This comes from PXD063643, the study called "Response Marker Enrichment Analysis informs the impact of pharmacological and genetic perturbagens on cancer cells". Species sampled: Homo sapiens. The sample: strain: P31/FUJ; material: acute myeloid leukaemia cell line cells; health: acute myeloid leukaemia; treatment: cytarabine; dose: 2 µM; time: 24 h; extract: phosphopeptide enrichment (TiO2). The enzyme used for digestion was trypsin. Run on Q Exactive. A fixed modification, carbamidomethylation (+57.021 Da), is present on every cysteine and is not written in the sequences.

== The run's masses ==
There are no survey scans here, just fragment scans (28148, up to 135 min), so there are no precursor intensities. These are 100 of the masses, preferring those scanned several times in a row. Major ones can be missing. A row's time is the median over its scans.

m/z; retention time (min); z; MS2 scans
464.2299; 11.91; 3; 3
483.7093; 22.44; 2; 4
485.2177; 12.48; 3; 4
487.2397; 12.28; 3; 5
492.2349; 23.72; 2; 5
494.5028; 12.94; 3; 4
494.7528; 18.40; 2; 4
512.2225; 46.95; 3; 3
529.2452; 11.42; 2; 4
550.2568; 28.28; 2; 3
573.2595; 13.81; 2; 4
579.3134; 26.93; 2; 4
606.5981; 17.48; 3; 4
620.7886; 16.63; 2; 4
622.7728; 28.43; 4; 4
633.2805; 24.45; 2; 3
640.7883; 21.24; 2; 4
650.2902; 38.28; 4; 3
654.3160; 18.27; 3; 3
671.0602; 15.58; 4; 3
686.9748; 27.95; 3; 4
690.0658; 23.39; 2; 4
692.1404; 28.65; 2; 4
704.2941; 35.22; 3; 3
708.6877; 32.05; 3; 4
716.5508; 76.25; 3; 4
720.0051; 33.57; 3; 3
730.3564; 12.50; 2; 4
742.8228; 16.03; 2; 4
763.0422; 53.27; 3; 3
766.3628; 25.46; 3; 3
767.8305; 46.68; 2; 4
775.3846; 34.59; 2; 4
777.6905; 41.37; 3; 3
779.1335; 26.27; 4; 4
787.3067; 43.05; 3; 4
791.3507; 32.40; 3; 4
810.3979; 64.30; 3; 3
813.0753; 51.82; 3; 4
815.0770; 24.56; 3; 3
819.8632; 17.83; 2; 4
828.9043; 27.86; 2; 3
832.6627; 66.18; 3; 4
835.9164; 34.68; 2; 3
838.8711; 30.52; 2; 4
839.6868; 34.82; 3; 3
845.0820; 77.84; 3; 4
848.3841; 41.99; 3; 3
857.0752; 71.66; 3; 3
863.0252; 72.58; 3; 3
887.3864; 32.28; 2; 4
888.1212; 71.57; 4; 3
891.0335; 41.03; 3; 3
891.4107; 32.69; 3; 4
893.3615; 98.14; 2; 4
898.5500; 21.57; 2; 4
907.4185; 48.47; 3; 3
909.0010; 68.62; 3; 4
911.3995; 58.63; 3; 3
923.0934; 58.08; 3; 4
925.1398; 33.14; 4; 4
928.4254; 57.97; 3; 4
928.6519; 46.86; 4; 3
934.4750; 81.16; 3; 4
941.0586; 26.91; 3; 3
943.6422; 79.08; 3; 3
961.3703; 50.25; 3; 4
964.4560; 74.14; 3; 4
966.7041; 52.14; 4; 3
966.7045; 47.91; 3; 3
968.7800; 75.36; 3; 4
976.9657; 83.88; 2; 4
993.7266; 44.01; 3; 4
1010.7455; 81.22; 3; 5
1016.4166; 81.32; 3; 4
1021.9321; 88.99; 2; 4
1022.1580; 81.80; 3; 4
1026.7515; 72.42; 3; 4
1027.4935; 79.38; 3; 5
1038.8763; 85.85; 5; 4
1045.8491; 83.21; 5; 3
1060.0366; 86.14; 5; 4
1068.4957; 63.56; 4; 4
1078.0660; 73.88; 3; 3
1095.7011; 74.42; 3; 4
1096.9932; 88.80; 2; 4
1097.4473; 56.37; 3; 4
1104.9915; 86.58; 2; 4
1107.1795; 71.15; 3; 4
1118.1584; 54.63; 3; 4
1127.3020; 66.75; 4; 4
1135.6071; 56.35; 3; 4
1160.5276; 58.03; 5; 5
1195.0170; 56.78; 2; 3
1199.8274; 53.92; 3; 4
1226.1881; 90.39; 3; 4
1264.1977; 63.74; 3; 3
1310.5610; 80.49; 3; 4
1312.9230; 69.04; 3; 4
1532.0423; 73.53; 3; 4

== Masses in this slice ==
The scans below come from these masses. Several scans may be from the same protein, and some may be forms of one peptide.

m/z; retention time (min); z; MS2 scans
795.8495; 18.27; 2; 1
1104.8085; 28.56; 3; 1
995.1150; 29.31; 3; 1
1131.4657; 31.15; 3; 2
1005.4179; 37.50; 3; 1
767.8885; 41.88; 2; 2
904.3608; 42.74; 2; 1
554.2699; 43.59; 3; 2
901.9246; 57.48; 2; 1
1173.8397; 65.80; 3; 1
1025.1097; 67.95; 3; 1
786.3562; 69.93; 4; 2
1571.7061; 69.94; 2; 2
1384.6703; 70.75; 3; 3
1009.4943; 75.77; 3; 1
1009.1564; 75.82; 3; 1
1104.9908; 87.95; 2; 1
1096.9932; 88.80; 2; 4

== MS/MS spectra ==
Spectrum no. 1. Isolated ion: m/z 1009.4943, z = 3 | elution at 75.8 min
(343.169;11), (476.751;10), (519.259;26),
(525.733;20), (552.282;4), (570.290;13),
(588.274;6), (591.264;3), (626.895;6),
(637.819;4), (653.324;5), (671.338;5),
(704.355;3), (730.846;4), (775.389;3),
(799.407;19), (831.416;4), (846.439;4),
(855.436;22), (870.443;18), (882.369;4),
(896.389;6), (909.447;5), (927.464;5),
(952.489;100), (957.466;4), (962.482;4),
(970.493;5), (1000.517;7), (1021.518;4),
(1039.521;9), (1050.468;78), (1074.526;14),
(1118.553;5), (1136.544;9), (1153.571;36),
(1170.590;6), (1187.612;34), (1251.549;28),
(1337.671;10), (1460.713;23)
Top candidate: DAGVGGLTQAGFLSGELALNSPGPLS[Phospho]PSGM[Oxidation]K as its M+2 isotope
Conf.: 0.60
Other candidates: DAGVGGLTQAGFLSGELALNS[Phospho]PGPLSPSGM[Oxidation]K as its M+2 isotope - 0.10; DAGVGGLTQAGFLSGELALNS[Phospho]P[Oxidation]GPLSPSGMK as its M+2 isotope - 0.10; DAGVGGLTQAGFLSGELALNSPGPLSPS[Phospho]GM[Oxidation]K as its M+2 isotope - 0.05
Same sequence; the site is what is uncertain.
From: Transcription factor E2-alpha (TCF3, P15923)
Fragment annotation for the leading candidate: b4 (343.169); b7 (570.290); b8 (671.338); b9 (799.407); b10 (870.443); b11 (927.464); b12 (1074.526); b13 (1187.612); b16 (1460.713); y20-98^2 (1000.517); b7-18 (552.282); b8-18 (653.324); b11-18 (909.447); b13-17 (1170.590)

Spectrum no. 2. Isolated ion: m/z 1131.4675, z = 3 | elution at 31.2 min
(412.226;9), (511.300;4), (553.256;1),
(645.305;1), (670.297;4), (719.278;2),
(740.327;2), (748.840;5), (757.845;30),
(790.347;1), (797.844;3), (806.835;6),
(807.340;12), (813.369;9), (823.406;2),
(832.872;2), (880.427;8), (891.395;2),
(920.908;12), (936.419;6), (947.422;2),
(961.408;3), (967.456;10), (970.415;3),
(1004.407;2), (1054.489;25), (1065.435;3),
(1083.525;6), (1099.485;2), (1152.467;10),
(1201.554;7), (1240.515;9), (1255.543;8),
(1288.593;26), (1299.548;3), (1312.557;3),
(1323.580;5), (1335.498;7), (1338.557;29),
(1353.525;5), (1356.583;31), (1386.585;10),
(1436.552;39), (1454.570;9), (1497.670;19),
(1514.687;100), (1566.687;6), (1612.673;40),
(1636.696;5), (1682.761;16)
Top candidate: TNSDS[Phospho]ALHQSTMTPTQPESFSSGS[Phospho]QDVHQK
Conf.: 0.25
Other candidates: TNS[Phospho]DSALHQSTMTPTQPESFSSGS[Phospho]QDVHQK - 0.25; T[Phospho]NSDSALHQSTMTPTQPESFSSGS[Phospho]QDVHQK - 0.25; something unlisted - 0.25
Same sequence; the site is what is uncertain.
From: CREB-regulated transcription coactivator 1 (CRTC1, Q6UUV9), if the peptide is right
Fragment annotation for the leading candidate: y3 (412.226); y4 (511.300); y9 (1065.435); y10 (1152.467); y11 (1299.548); y12 (1386.585); y14 (1612.673); y14^2 (806.835); y23^2 (1312.557); b12 (1353.525); b13 (1454.570); y7-98 (823.406); y8-98 (880.427); y9-98 (967.456); y10-98 (1054.489); y11-98 (1201.554); y12-98 (1288.593); y14-98 (1514.687); y14-98^2 (757.845); y14-18^2 (797.844); y17-98^2 (920.908); y17-17^2 (961.408); b9-98 (936.419); b12-98 (1255.543); b12-18 (1335.498); b13-98 (1356.583); b13-18 (1436.552); b13-17^2 (719.278); b16-98 (1682.761); y14^2 isotope (807.340)

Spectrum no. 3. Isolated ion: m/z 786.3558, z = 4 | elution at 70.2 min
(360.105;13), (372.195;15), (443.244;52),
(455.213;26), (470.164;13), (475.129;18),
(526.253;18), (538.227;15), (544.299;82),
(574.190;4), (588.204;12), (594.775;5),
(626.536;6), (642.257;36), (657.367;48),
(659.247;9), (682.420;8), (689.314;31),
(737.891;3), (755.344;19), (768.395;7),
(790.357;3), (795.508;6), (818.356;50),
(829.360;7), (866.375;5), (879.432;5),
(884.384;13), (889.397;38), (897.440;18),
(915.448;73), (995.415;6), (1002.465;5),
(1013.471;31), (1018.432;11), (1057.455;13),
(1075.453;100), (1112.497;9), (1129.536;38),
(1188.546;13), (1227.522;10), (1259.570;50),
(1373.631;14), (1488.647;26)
Top candidate: AIPELDAYEAEGLALDDEDVEELTAS[Phospho]QR
Conf.: 0.80
Other candidates: AIPELDAYEAEGLALDDEDVEELT[Phospho]ASQR - 0.10
Same sequence; the site is what is uncertain.
From: DNA replication licensing factor MCM2 (MCM2, P49736)
Fragment annotation for the leading candidate: y5 (642.257); y6 (755.344); y7 (884.384); y9 (1112.497); y10 (1227.522); b9 (1002.465); b12 (1259.570); y3-98 (372.195); y6-98 (657.367); y7-18 (866.375); y8-98 (915.448); y8-18 (995.415); y10-98 (1129.536); y12-98 (1373.631); y13-98 (1488.647); internal-DDE (360.105); internal-PELD (455.213); internal-DDED (475.129); internal-PELDAY (689.314)

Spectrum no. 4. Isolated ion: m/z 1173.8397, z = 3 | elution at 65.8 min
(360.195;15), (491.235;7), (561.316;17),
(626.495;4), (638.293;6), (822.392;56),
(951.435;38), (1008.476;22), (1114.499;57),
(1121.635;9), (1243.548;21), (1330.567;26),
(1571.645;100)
Top candidate: EKPSFIDLETFNAGSDVGS[Phospho]DSEYESPFMGGAR
Conf.: 0.85
Other candidates: something unlisted - 0.15
From: Zinc transporter ZIP3 (SLC39A3, Q9BRY0)
Fragment annotation: y4 (360.195); y5 (491.235); y8 (822.392); y9 (951.435); y10 (1114.499); y11 (1243.548); y12 (1330.567); y15-98 (1571.645)

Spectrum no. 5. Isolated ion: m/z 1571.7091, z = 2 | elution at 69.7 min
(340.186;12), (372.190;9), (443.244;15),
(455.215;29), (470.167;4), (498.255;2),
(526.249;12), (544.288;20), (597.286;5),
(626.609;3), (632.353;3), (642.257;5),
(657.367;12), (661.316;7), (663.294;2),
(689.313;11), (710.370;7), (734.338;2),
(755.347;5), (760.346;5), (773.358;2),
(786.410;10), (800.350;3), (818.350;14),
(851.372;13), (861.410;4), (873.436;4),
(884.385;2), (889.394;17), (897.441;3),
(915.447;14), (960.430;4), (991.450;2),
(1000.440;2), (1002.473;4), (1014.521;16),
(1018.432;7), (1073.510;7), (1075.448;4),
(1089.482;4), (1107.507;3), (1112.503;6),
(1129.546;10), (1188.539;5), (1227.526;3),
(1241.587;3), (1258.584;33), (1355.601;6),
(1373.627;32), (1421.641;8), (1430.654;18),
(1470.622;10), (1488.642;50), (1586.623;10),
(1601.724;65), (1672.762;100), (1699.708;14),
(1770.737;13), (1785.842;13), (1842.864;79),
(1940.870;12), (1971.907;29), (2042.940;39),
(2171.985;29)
Top candidate: AIPELDAYEAEGLALDDEDVEELTAS[Phospho]QR
Conf.: 0.95
From: DNA replication licensing factor MCM2 (MCM2, P49736)
Fragment annotation: y3 (470.167); y5 (642.257); y6 (755.347); y7 (884.385); y9 (1112.503); y10 (1227.526); y13 (1586.623); y14 (1699.708); y15 (1770.737); y17 (1940.870); b7 (710.370); b8 (873.436); b9 (1002.473); b10 (1073.510); y4-98 (443.244); y5-98 (544.288); y6-98 (657.367); y7-98 (786.410); y8-98 (915.447); y9-98 (1014.521); y10-98 (1129.546); y11-98 (1258.584); y12-98 (1373.627); y13-98 (1488.642); y14-98 (1601.724); y15-98 (1672.762); y16-98 (1785.842); y17-98 (1842.864); y18-98 (1971.907); y19-98 (2042.940); y20-98 (2171.985); y26-98^2 (1430.654); y26-18^2 (1470.622); b12-18 (1241.587); internal-IPE (340.186); internal-PELD (455.215); internal-PELDA (526.249); internal-PELDAY (689.313)

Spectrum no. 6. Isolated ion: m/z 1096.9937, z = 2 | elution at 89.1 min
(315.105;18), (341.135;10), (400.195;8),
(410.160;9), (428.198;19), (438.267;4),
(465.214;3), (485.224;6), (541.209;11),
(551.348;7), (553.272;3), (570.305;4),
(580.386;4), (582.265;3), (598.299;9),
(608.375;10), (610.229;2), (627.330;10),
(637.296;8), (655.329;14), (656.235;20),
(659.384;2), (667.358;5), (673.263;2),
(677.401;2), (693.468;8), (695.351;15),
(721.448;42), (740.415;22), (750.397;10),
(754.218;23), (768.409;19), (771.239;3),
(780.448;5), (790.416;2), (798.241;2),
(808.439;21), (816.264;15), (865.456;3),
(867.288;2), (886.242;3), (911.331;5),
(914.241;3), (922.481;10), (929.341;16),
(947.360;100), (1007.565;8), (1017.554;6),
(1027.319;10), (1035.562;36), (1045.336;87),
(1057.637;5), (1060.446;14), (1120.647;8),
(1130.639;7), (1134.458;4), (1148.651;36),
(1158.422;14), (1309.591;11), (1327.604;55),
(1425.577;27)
Top candidate: GLGLPGCIPGLLPENS[Phospho]MDCI
Conf.: 0.90
From: Histone chaperone ASF1B (ASF1B, Q9NVP2)
Fragment annotation: y8 (1045.336); y9 (1158.422); y12 (1425.577); b5 (438.267); b7 (655.329); b8 (768.409); b9 (865.456); b10 (922.481); b11 (1035.562); b12 (1148.651); y8-98 (947.360); y8-18 (1027.319); y9-98 (1060.446); y12-98 (1327.604); b8-18 (750.397); b11-18 (1017.554); b12-18 (1130.639); a7 (627.330); a8 (740.415); a11 (1007.565); a12 (1120.647); internal-LPGC (428.198)

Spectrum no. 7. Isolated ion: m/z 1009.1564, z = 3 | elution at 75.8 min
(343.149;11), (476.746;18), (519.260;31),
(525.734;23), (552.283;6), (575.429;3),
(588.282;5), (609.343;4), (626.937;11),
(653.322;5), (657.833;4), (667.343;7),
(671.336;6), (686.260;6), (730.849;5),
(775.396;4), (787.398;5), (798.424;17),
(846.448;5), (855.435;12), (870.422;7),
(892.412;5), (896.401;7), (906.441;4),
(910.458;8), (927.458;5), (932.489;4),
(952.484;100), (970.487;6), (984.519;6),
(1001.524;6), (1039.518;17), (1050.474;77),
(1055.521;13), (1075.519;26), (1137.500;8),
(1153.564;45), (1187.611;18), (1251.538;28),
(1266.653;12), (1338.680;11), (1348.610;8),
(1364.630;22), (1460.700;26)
Top candidate: DAGVGGLTQAGFLSGELALNS[Phospho]P[Oxidation]GPLSPSGMK as its M+1 isotope
Conf.: 0.40
Other candidates: DAGVGGLTQAGFLSGELALNSPGPLS[Phospho]PSGM[Oxidation]K as its M+1 isotope - 0.10; something unlisted - 0.50
Same sequence; the site is what is uncertain.
From: Transcription factor E2-alpha (TCF3, P15923), if the peptide is right
Fragment annotation for the leading candidate: y5 (519.260); b8 (671.336); b10 (870.422); b11 (927.458); b13 (1187.611); b16 (1460.700); y6-18 (588.282); y8-18 (798.424); y9-18 (855.435); y11-98 (1055.521); b7-18 (552.283); b8-18 (653.322)

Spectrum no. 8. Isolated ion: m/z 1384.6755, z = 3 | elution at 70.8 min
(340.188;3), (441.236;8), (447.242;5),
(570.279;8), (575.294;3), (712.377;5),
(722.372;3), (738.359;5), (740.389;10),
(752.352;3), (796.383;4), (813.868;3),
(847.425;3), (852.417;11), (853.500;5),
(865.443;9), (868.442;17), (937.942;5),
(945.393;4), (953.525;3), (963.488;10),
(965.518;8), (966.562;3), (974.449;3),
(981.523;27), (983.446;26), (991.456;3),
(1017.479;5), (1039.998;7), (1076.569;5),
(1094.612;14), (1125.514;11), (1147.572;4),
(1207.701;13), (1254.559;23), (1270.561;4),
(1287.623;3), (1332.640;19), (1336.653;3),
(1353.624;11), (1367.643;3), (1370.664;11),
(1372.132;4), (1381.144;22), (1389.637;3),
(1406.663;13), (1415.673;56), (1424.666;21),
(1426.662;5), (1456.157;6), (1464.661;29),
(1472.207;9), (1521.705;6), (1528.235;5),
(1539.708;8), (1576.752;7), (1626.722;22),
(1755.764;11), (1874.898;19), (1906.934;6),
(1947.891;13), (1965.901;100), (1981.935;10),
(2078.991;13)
Top candidate: not identified

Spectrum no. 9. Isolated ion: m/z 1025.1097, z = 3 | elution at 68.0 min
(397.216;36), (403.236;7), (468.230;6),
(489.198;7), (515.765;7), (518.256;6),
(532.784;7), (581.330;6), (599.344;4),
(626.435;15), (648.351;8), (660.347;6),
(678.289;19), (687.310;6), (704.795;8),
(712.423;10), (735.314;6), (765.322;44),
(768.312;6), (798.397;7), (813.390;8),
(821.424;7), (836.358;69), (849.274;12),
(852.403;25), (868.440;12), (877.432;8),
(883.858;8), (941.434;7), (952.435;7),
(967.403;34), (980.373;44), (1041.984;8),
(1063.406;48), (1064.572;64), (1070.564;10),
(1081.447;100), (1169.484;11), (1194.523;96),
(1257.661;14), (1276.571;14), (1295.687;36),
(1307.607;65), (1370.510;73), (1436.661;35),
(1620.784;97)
Top candidate: HTSS[Phospho]TDGTITSSDPGLEILNMASCDLDR
Conf.: 0.25
Other candidates: HTS[Phospho]STDGTITSSDPGLEILNMASCDLDR - 0.25; HT[Phospho]SSTDGTITSSDPGLEILNMASCDLDR - 0.15; HTSST[Phospho]DGTITSSDPGLEILNMASCDLDR - 0.15; something unlisted - 0.20
Same sequence; the site is what is uncertain.
From: Inositol 1,4,5-triphosphate receptor associated 2 (IRAG2, Q12912)
Fragment annotation for the leading candidate: y3 (403.236); y4 (518.256); y5 (678.289); y6 (765.322); y7 (836.358); y8 (967.403); y9 (1081.447); y10 (1194.523); y11 (1307.607); y12 (1436.661); y15^2 (852.403); b9 (980.373); b13 (1370.510); b17^2 (883.858); b8-18 (849.274); b10-18 (1063.406)

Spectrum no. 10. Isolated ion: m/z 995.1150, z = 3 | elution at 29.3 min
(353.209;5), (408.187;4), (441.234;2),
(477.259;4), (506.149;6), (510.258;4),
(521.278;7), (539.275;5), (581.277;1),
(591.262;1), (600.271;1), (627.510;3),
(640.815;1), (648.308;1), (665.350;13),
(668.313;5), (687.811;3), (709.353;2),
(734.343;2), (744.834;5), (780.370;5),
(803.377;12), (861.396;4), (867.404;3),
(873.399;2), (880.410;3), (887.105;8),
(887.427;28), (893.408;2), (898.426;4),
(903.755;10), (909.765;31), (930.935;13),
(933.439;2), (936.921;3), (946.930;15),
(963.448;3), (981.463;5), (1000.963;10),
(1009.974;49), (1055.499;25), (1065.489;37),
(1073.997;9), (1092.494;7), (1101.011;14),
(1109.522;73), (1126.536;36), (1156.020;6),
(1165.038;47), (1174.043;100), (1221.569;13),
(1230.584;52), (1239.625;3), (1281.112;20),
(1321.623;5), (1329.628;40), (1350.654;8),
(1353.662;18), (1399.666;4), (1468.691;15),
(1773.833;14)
Top candidate: SAS[Phospho]PTIEAQGTSPAHDNIAFQDSTSKDK
Conf.: 0.85
Other candidates: S[Phospho]ASPTIEAQGTSPAHDNIAFQDSTSKDK - 0.10
Same sequence; the site is what is uncertain.
From: Inositol 1,4,5-triphosphate receptor associated 2 (IRAG2, Q12912)
Fragment annotation for the leading candidate: y6 (665.350); y7 (780.370); y9 (1055.499); y10 (1126.536); y11 (1239.625); y12 (1353.662); y13 (1468.691); y14^2 (803.377); y16 (1773.833); y16^2 (887.427); y17^2 (930.935); y18^2 (981.463); y19^2 (1009.974); y20^2 (1073.997); y21^2 (1109.522); y22^2 (1174.043); y23^2 (1230.584); y24^2 (1281.112); y25^2 (1329.628); y19-18^2 (1000.963); y20-17^2 (1065.489); y21-17^2 (1101.011); y22-18^2 (1165.038); y23-18^2 (1221.569); y27-98^2 (1399.666); b6-98 (539.275); b18-98^2 (880.410); internal-PTIE (441.234); internal-PAHDNI (648.308)

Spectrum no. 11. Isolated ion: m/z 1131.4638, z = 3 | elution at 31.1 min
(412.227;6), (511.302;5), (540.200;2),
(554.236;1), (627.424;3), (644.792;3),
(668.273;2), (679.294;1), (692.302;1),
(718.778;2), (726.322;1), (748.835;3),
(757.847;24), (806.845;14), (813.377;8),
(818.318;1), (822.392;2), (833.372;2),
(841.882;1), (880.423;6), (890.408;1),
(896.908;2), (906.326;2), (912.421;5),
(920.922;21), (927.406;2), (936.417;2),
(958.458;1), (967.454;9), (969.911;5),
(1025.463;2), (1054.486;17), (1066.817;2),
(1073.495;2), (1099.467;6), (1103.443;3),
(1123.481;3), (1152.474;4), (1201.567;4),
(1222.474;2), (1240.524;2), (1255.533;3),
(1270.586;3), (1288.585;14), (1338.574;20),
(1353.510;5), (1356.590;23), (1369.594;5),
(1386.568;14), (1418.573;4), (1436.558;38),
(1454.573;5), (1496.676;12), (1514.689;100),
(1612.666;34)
Top candidate: T[Phospho]NSDSALHQSTMTPTQPESFSSGS[Phospho]QDVHQK
Conf.: 0.25
Other candidates: TNS[Phospho]DSALHQSTMTPTQPESFSSGS[Phospho]QDVHQK - 0.20; TNSDS[Phospho]ALHQSTMTPTQPESFSSGS[Phospho]QDVHQK - 0.15; T[Phospho]NSDSALHQSTMTPTQPESFSS[Phospho]GSQDVHQK - 0.10; something unlisted - 0.30
Same sequence; the site is what is uncertain.
From: CREB-regulated transcription coactivator 1 (CRTC1, Q6UUV9), if the peptide is right
Fragment annotation for the leading candidate: y3 (412.227); y4 (511.302); y10 (1152.474); y12 (1386.568); y14 (1612.666); y14^2 (806.845); y17^2 (969.911); b8 (906.326); b11 (1222.474); b12 (1353.510); b13 (1454.573); y8-98 (880.423); y9-98 (967.454); y10-98 (1054.486); y11-98 (1201.567); y12-98 (1288.585); y12-98^2 (644.792); y14-98 (1514.689); y14-98^2 (757.847); y17-98^2 (920.922); b9-98 (936.417); b12-98 (1255.533); b13-98 (1356.590); b13-18 (1436.558); b13-18^2 (718.778); b15-17^2 (818.318); b16-98^2 (841.882); b17-98^2 (890.408)

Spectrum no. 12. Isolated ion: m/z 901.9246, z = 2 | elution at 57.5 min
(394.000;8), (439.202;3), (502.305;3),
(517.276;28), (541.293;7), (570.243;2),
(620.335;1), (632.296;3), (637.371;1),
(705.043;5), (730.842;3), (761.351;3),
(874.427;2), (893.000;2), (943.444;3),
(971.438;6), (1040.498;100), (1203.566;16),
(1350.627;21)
Top candidate: LLQFYPS[Phospho]LEDPASSR
Conf.: 0.99
From: Linker for activation of T-cells family member 2 (LAT2, Q9GZY6)
Fragment annotation: y5 (517.276); y6 (632.296); y7 (761.351); y8 (874.427); b4 (502.305); y9-98 (943.444); y10-98 (1040.498); y11-98 (1203.566); y12-98 (1350.627); internal-QFY (439.202)

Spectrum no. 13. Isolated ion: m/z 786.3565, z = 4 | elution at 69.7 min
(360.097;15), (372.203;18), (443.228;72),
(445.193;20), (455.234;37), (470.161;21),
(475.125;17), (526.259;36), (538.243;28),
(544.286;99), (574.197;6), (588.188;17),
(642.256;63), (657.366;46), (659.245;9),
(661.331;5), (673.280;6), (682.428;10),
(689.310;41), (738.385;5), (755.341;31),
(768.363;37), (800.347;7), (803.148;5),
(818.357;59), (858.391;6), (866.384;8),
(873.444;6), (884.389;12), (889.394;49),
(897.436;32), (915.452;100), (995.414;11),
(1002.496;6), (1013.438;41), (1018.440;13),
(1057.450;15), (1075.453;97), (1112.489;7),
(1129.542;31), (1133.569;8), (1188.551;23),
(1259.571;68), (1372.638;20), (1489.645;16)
The same neutral mass as scan 5, in a different charge state and at about the same time. Recurring here: scan 5's b8, y5, y6, y7 and y9.
Top candidate: AIPELDAYEAEGLALDDEDVEELTAS[Phospho]QR
Conf.: 0.90
From: DNA replication licensing factor MCM2 (MCM2, P49736)
Fragment annotation: y5 (642.256); y6 (755.341); y7 (884.389); y8 (1013.438); y9 (1112.489); b8 (873.444); b9 (1002.496); b12 (1259.571); b13 (1372.638); y3-98 (372.203); y4-98 (443.228); y5-98 (544.286); y6-98 (657.366); y7-18 (866.384); y8-98 (915.452); y8-18 (995.414); y10-98 (1129.542); internal-DDED (475.125); internal-PELDAY (689.310)

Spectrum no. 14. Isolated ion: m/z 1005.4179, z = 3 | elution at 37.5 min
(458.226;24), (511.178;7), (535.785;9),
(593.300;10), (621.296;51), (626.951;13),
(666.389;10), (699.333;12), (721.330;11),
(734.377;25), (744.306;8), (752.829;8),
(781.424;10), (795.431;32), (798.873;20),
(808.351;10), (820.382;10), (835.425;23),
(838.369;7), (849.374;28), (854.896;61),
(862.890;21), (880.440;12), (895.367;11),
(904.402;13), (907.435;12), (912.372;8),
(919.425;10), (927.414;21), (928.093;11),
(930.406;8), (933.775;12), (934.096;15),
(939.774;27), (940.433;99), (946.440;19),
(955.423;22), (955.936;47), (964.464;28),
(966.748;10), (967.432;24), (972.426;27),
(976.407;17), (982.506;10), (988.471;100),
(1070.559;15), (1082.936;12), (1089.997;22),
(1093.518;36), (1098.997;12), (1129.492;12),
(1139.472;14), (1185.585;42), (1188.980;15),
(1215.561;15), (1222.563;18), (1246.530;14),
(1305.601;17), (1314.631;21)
Top candidate: KSLLSHEFQDET[Phospho]DT[Phospho]EEETLYSSKH as its M+1 isotope
Conf.: 0.99
From: Carboxypeptidase D (CPD, O75976)
Fragment annotation: y5 (621.296); y6 (734.377); y7 (835.425); y8 (964.464); y9 (1093.518); y10 (1222.563); b6 (666.389); b7 (795.431); b9 (1070.559); b9^2 (535.785); b10 (1185.585); b10^2 (593.300); b11 (1314.631); y11-98 (1305.601); b12-98^2 (699.333); b16-98^2 (976.407); p-98^3 (972.426)

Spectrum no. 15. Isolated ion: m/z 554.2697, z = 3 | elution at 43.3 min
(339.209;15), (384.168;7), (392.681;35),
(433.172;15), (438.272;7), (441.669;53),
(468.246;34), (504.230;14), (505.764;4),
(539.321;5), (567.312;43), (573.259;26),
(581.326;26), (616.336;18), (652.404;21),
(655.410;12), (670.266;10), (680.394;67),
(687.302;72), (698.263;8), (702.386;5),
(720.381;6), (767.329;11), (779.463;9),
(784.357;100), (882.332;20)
Top candidate: VPQLEIVPNS[Phospho]AEER
Conf.: 0.90
From: Alpha-S1-casein (CSN1S1, P02662, Bos taurus), a common contaminant
Fragment annotation: y7 (882.332); y7^2 (441.669); b4 (438.272); b5 (567.312); b6 (680.394); b7 (779.463); y5-98 (573.259); y6-98 (687.302); y7-98 (784.357); y7-98^2 (392.681); a5 (539.321); a6 (652.404); internal-PQLE (468.246); internal-PQLEI (581.326)

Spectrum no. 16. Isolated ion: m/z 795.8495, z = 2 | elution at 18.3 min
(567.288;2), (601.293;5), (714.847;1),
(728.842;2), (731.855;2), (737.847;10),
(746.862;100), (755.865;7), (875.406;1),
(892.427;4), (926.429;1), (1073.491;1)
Top candidate: SLREDQQS[Phospho]FTGSR
Conf.: 0.85
Other candidates: something unlisted - 0.15
From: Linker for activation of T-cells family member 2 (LAT2, Q9GZY6)
Fragment annotation: y5 (567.288); b5 (601.293); y8-98 (892.427); b8-98 (926.429); b9-98 (1073.491); p-98^2 (746.862)

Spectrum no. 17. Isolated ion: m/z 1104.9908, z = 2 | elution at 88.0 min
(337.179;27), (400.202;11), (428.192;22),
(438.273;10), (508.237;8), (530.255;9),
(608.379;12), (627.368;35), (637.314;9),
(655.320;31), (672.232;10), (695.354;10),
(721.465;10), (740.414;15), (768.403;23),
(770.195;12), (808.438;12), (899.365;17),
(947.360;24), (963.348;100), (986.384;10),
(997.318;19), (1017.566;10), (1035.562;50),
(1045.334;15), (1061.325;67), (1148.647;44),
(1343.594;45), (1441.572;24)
Compared with scan 6, the neutral mass is about 15.99 Da heavier. The peaks in common include scan 6's b5, b7, b8, b11 and b12. Shifted by that mass: that scan's y8 to 1061.325, y12 to 1441.572.
Top candidate: GLGLPGCIPGLLPENS[Phospho]M[Oxidation]DCI
Conf.: 0.90
From: Histone chaperone ASF1B (ASF1B, Q9NVP2)
Fragment annotation: y8 (1061.325); y12 (1441.572); b5 (438.273); b7 (655.320); b8 (768.403); b11 (1035.562); b12 (1148.647); y8-98 (963.348); y12-98 (1343.594); b7-18 (637.314); a8 (740.414); internal-LPGC (428.192)

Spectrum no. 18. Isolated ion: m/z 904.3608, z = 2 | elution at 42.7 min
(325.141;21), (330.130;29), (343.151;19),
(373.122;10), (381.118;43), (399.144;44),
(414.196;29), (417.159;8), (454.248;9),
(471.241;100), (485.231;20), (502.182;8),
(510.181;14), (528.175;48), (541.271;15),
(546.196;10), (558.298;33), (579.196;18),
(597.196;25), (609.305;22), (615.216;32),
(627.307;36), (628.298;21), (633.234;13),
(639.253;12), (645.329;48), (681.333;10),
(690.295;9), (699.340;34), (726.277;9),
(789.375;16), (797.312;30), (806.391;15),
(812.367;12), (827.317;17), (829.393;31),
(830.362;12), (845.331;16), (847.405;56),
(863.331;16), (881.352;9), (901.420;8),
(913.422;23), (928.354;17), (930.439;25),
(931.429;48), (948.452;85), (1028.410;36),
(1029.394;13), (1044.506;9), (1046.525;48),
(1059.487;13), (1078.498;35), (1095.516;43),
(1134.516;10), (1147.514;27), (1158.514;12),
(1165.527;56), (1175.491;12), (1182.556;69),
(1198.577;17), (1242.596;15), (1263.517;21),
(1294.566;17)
Top candidate: [Acetyl]-AESS[Phospho]ESFTMASSPAQR
Conf.: 0.60
Other candidates: [Acetyl]-AES[Phospho]SESFTMASSPAQR - 0.30; [Acetyl]-AESSES[Phospho]FTMASSPAQR - 0.05
Same sequence; the site is what is uncertain.
From: DNA replication licensing factor MCM2 (MCM2, P49736)
Fragment annotation for the leading candidate: y5 (558.298); y6 (645.329); y8 (847.405); y9 (948.452); y10 (1095.516); y11 (1182.556); b3 (330.130); y5-17 (541.271); y6-17 (628.298); y7-17 (699.340); y8-18 (829.393); y9-18 (930.439); y9-17 (931.429); y10-17 (1078.498); y11-17 (1165.527); y12-17 (1294.566); b8-98 (863.331)

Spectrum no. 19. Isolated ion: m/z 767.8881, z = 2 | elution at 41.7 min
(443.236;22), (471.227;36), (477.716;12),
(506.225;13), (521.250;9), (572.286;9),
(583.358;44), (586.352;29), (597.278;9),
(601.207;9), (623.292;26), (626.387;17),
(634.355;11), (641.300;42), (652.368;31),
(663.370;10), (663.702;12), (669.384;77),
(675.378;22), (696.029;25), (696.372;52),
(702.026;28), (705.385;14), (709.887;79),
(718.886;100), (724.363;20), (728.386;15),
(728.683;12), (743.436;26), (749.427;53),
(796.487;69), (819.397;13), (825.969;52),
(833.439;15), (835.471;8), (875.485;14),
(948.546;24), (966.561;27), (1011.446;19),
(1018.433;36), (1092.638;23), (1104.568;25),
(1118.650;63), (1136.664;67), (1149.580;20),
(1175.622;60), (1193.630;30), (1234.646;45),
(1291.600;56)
Top candidate: HYGITS[Phospho]PISLAAPK
Conf.: 0.80
Other candidates: HYGIT[Phospho]SPISLAAPK - 0.10
Same sequence; the site is what is uncertain.
From: Poly(A) polymerase alpha (PAPOLA, P51003)
Fragment annotation for the leading candidate: y6 (586.352); y8 (796.487); y12 (1234.646); b4 (471.227); b5 (572.286); b12 (1291.600); y10-98 (966.561); y12-98 (1136.664); b6-98 (641.300); b9-18 (1018.433); b12-98 (1193.630); a4 (443.236); p-98^2 (718.886)

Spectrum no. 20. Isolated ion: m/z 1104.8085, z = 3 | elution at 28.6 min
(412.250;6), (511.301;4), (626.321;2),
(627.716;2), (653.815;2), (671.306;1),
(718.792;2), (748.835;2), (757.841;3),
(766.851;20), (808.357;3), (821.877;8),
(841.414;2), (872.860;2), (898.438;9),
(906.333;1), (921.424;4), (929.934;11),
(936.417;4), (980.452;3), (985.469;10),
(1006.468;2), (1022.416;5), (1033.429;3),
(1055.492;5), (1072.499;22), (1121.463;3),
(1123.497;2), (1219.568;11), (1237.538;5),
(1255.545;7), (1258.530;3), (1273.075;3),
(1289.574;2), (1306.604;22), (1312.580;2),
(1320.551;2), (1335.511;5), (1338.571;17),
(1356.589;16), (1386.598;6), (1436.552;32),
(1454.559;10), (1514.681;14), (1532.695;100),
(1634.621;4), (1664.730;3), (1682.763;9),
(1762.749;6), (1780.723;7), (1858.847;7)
Top candidate: TNSDS[Phospho]ALHQSTMTPTQPESFSSGSQDVHQK
Conf.: 0.35
Other candidates: TNS[Phospho]DSALHQSTMTPTQPESFSSGSQDVHQK - 0.25; T[Phospho]NSDSALHQSTMTPTQPESFSSGSQDVHQK - 0.25
Same sequence; the site is what is uncertain.
From: CREB-regulated transcription coactivator 1 (CRTC1, Q6UUV9)
Fragment annotation for the leading candidate: y4 (511.301); y5 (626.321); y7 (841.414); y8 (898.438); y9 (985.469); y10 (1072.499); y11 (1219.568); y12 (1306.604); y14 (1532.695); y14^2 (766.851); y17 (1858.847); y17^2 (929.934); y18^2 (980.452); b8 (906.333); b13 (1454.559); b16 (1780.723); y12-17 (1289.574); y14-18 (1514.681); y14-18^2 (757.841); y15-18^2 (821.877); y17-17^2 (921.424); b7-98 (671.306); b8-98 (808.357); b9-98 (936.417); b12-98 (1255.545); b12-18 (1335.511); b13-98 (1356.589); b13-18 (1436.552); b16-98 (1682.763)

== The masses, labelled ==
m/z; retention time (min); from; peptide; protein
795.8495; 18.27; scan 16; SLREDQQS[Phospho]FTGSR; LAT2
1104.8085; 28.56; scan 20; TNSDS[Phospho]ALHQSTMTPTQPESFSSGSQDVHQK (site uncertain); CRTC1
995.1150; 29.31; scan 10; SAS[Phospho]PTIEAQGTSPAHDNIAFQDSTSKDK (site uncertain); IRAG2
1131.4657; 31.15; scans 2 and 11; TNSDS[Phospho]ALHQSTMTPTQPESFSSGS[Phospho]QDVHQK (only a guess); CRTC1, if the peptide is right
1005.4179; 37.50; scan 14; KSLLSHEFQDET[Phospho]DT[Phospho]EEETLYSSKH as its M+1 isotope; CPD
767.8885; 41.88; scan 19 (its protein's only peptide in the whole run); HYGITS[Phospho]PISLAAPK (site uncertain); PAPOLA (rests on one peptide)
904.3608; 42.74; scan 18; [Acetyl]-AESS[Phospho]ESFTMASSPAQR (site uncertain); MCM2
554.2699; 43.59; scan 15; VPQLEIVPNS[Phospho]AEER; CSN1S1 of Bos taurus, a contaminant
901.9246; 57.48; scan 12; LLQFYPS[Phospho]LEDPASSR; LAT2
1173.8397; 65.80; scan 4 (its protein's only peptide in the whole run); EKPSFIDLETFNAGSDVGS[Phospho]DSEYESPFMGGAR; SLC39A3 (rests on one peptide)
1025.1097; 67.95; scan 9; HTSS[Phospho]TDGTITSSDPGLEILNMASCDLDR (site uncertain); IRAG2
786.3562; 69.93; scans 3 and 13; AIPELDAYEAEGLALDDEDVEELTAS[Phospho]QR; MCM2
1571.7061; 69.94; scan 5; AIPELDAYEAEGLALDDEDVEELTAS[Phospho]QR; MCM2
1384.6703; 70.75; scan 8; not assigned; -
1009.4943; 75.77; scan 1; DAGVGGLTQAGFLSGELALNSPGPLS[Phospho]PSGM[Oxidation]K as its M+2 isotope (site uncertain); TCF3
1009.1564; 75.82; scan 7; DAGVGGLTQAGFLSGELALNS[Phospho]P[Oxidation]GPLSPSGMK as its M+1 isotope (only a guess); TCF3, if the peptide is right
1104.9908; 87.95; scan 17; GLGLPGCIPGLLPENS[Phospho]M[Oxidation]DCI; ASF1B
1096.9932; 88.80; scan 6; GLGLPGCIPGLLPENS[Phospho]MDCI; ASF1B

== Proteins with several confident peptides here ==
- Scans 3, 5, 13 and 18: 2 peptides of DNA replication licensing factor MCM2 (MCM2, P49736). These scans cover residues 2-17 and 83-110 of its 904 residues.
- Scans 9 and 10: 2 peptides of Inositol 1,4,5-triphosphate receptor associated 2 (IRAG2, Q12912). These scans cover residues 90-117 and 129-156 of its 555 residues.
- Scans 12 and 16: 2 peptides of Linker for activation of T-cells family member 2 (LAT2, Q9GZY6). These scans cover residues 44-56 and 80-94 of its 243 residues.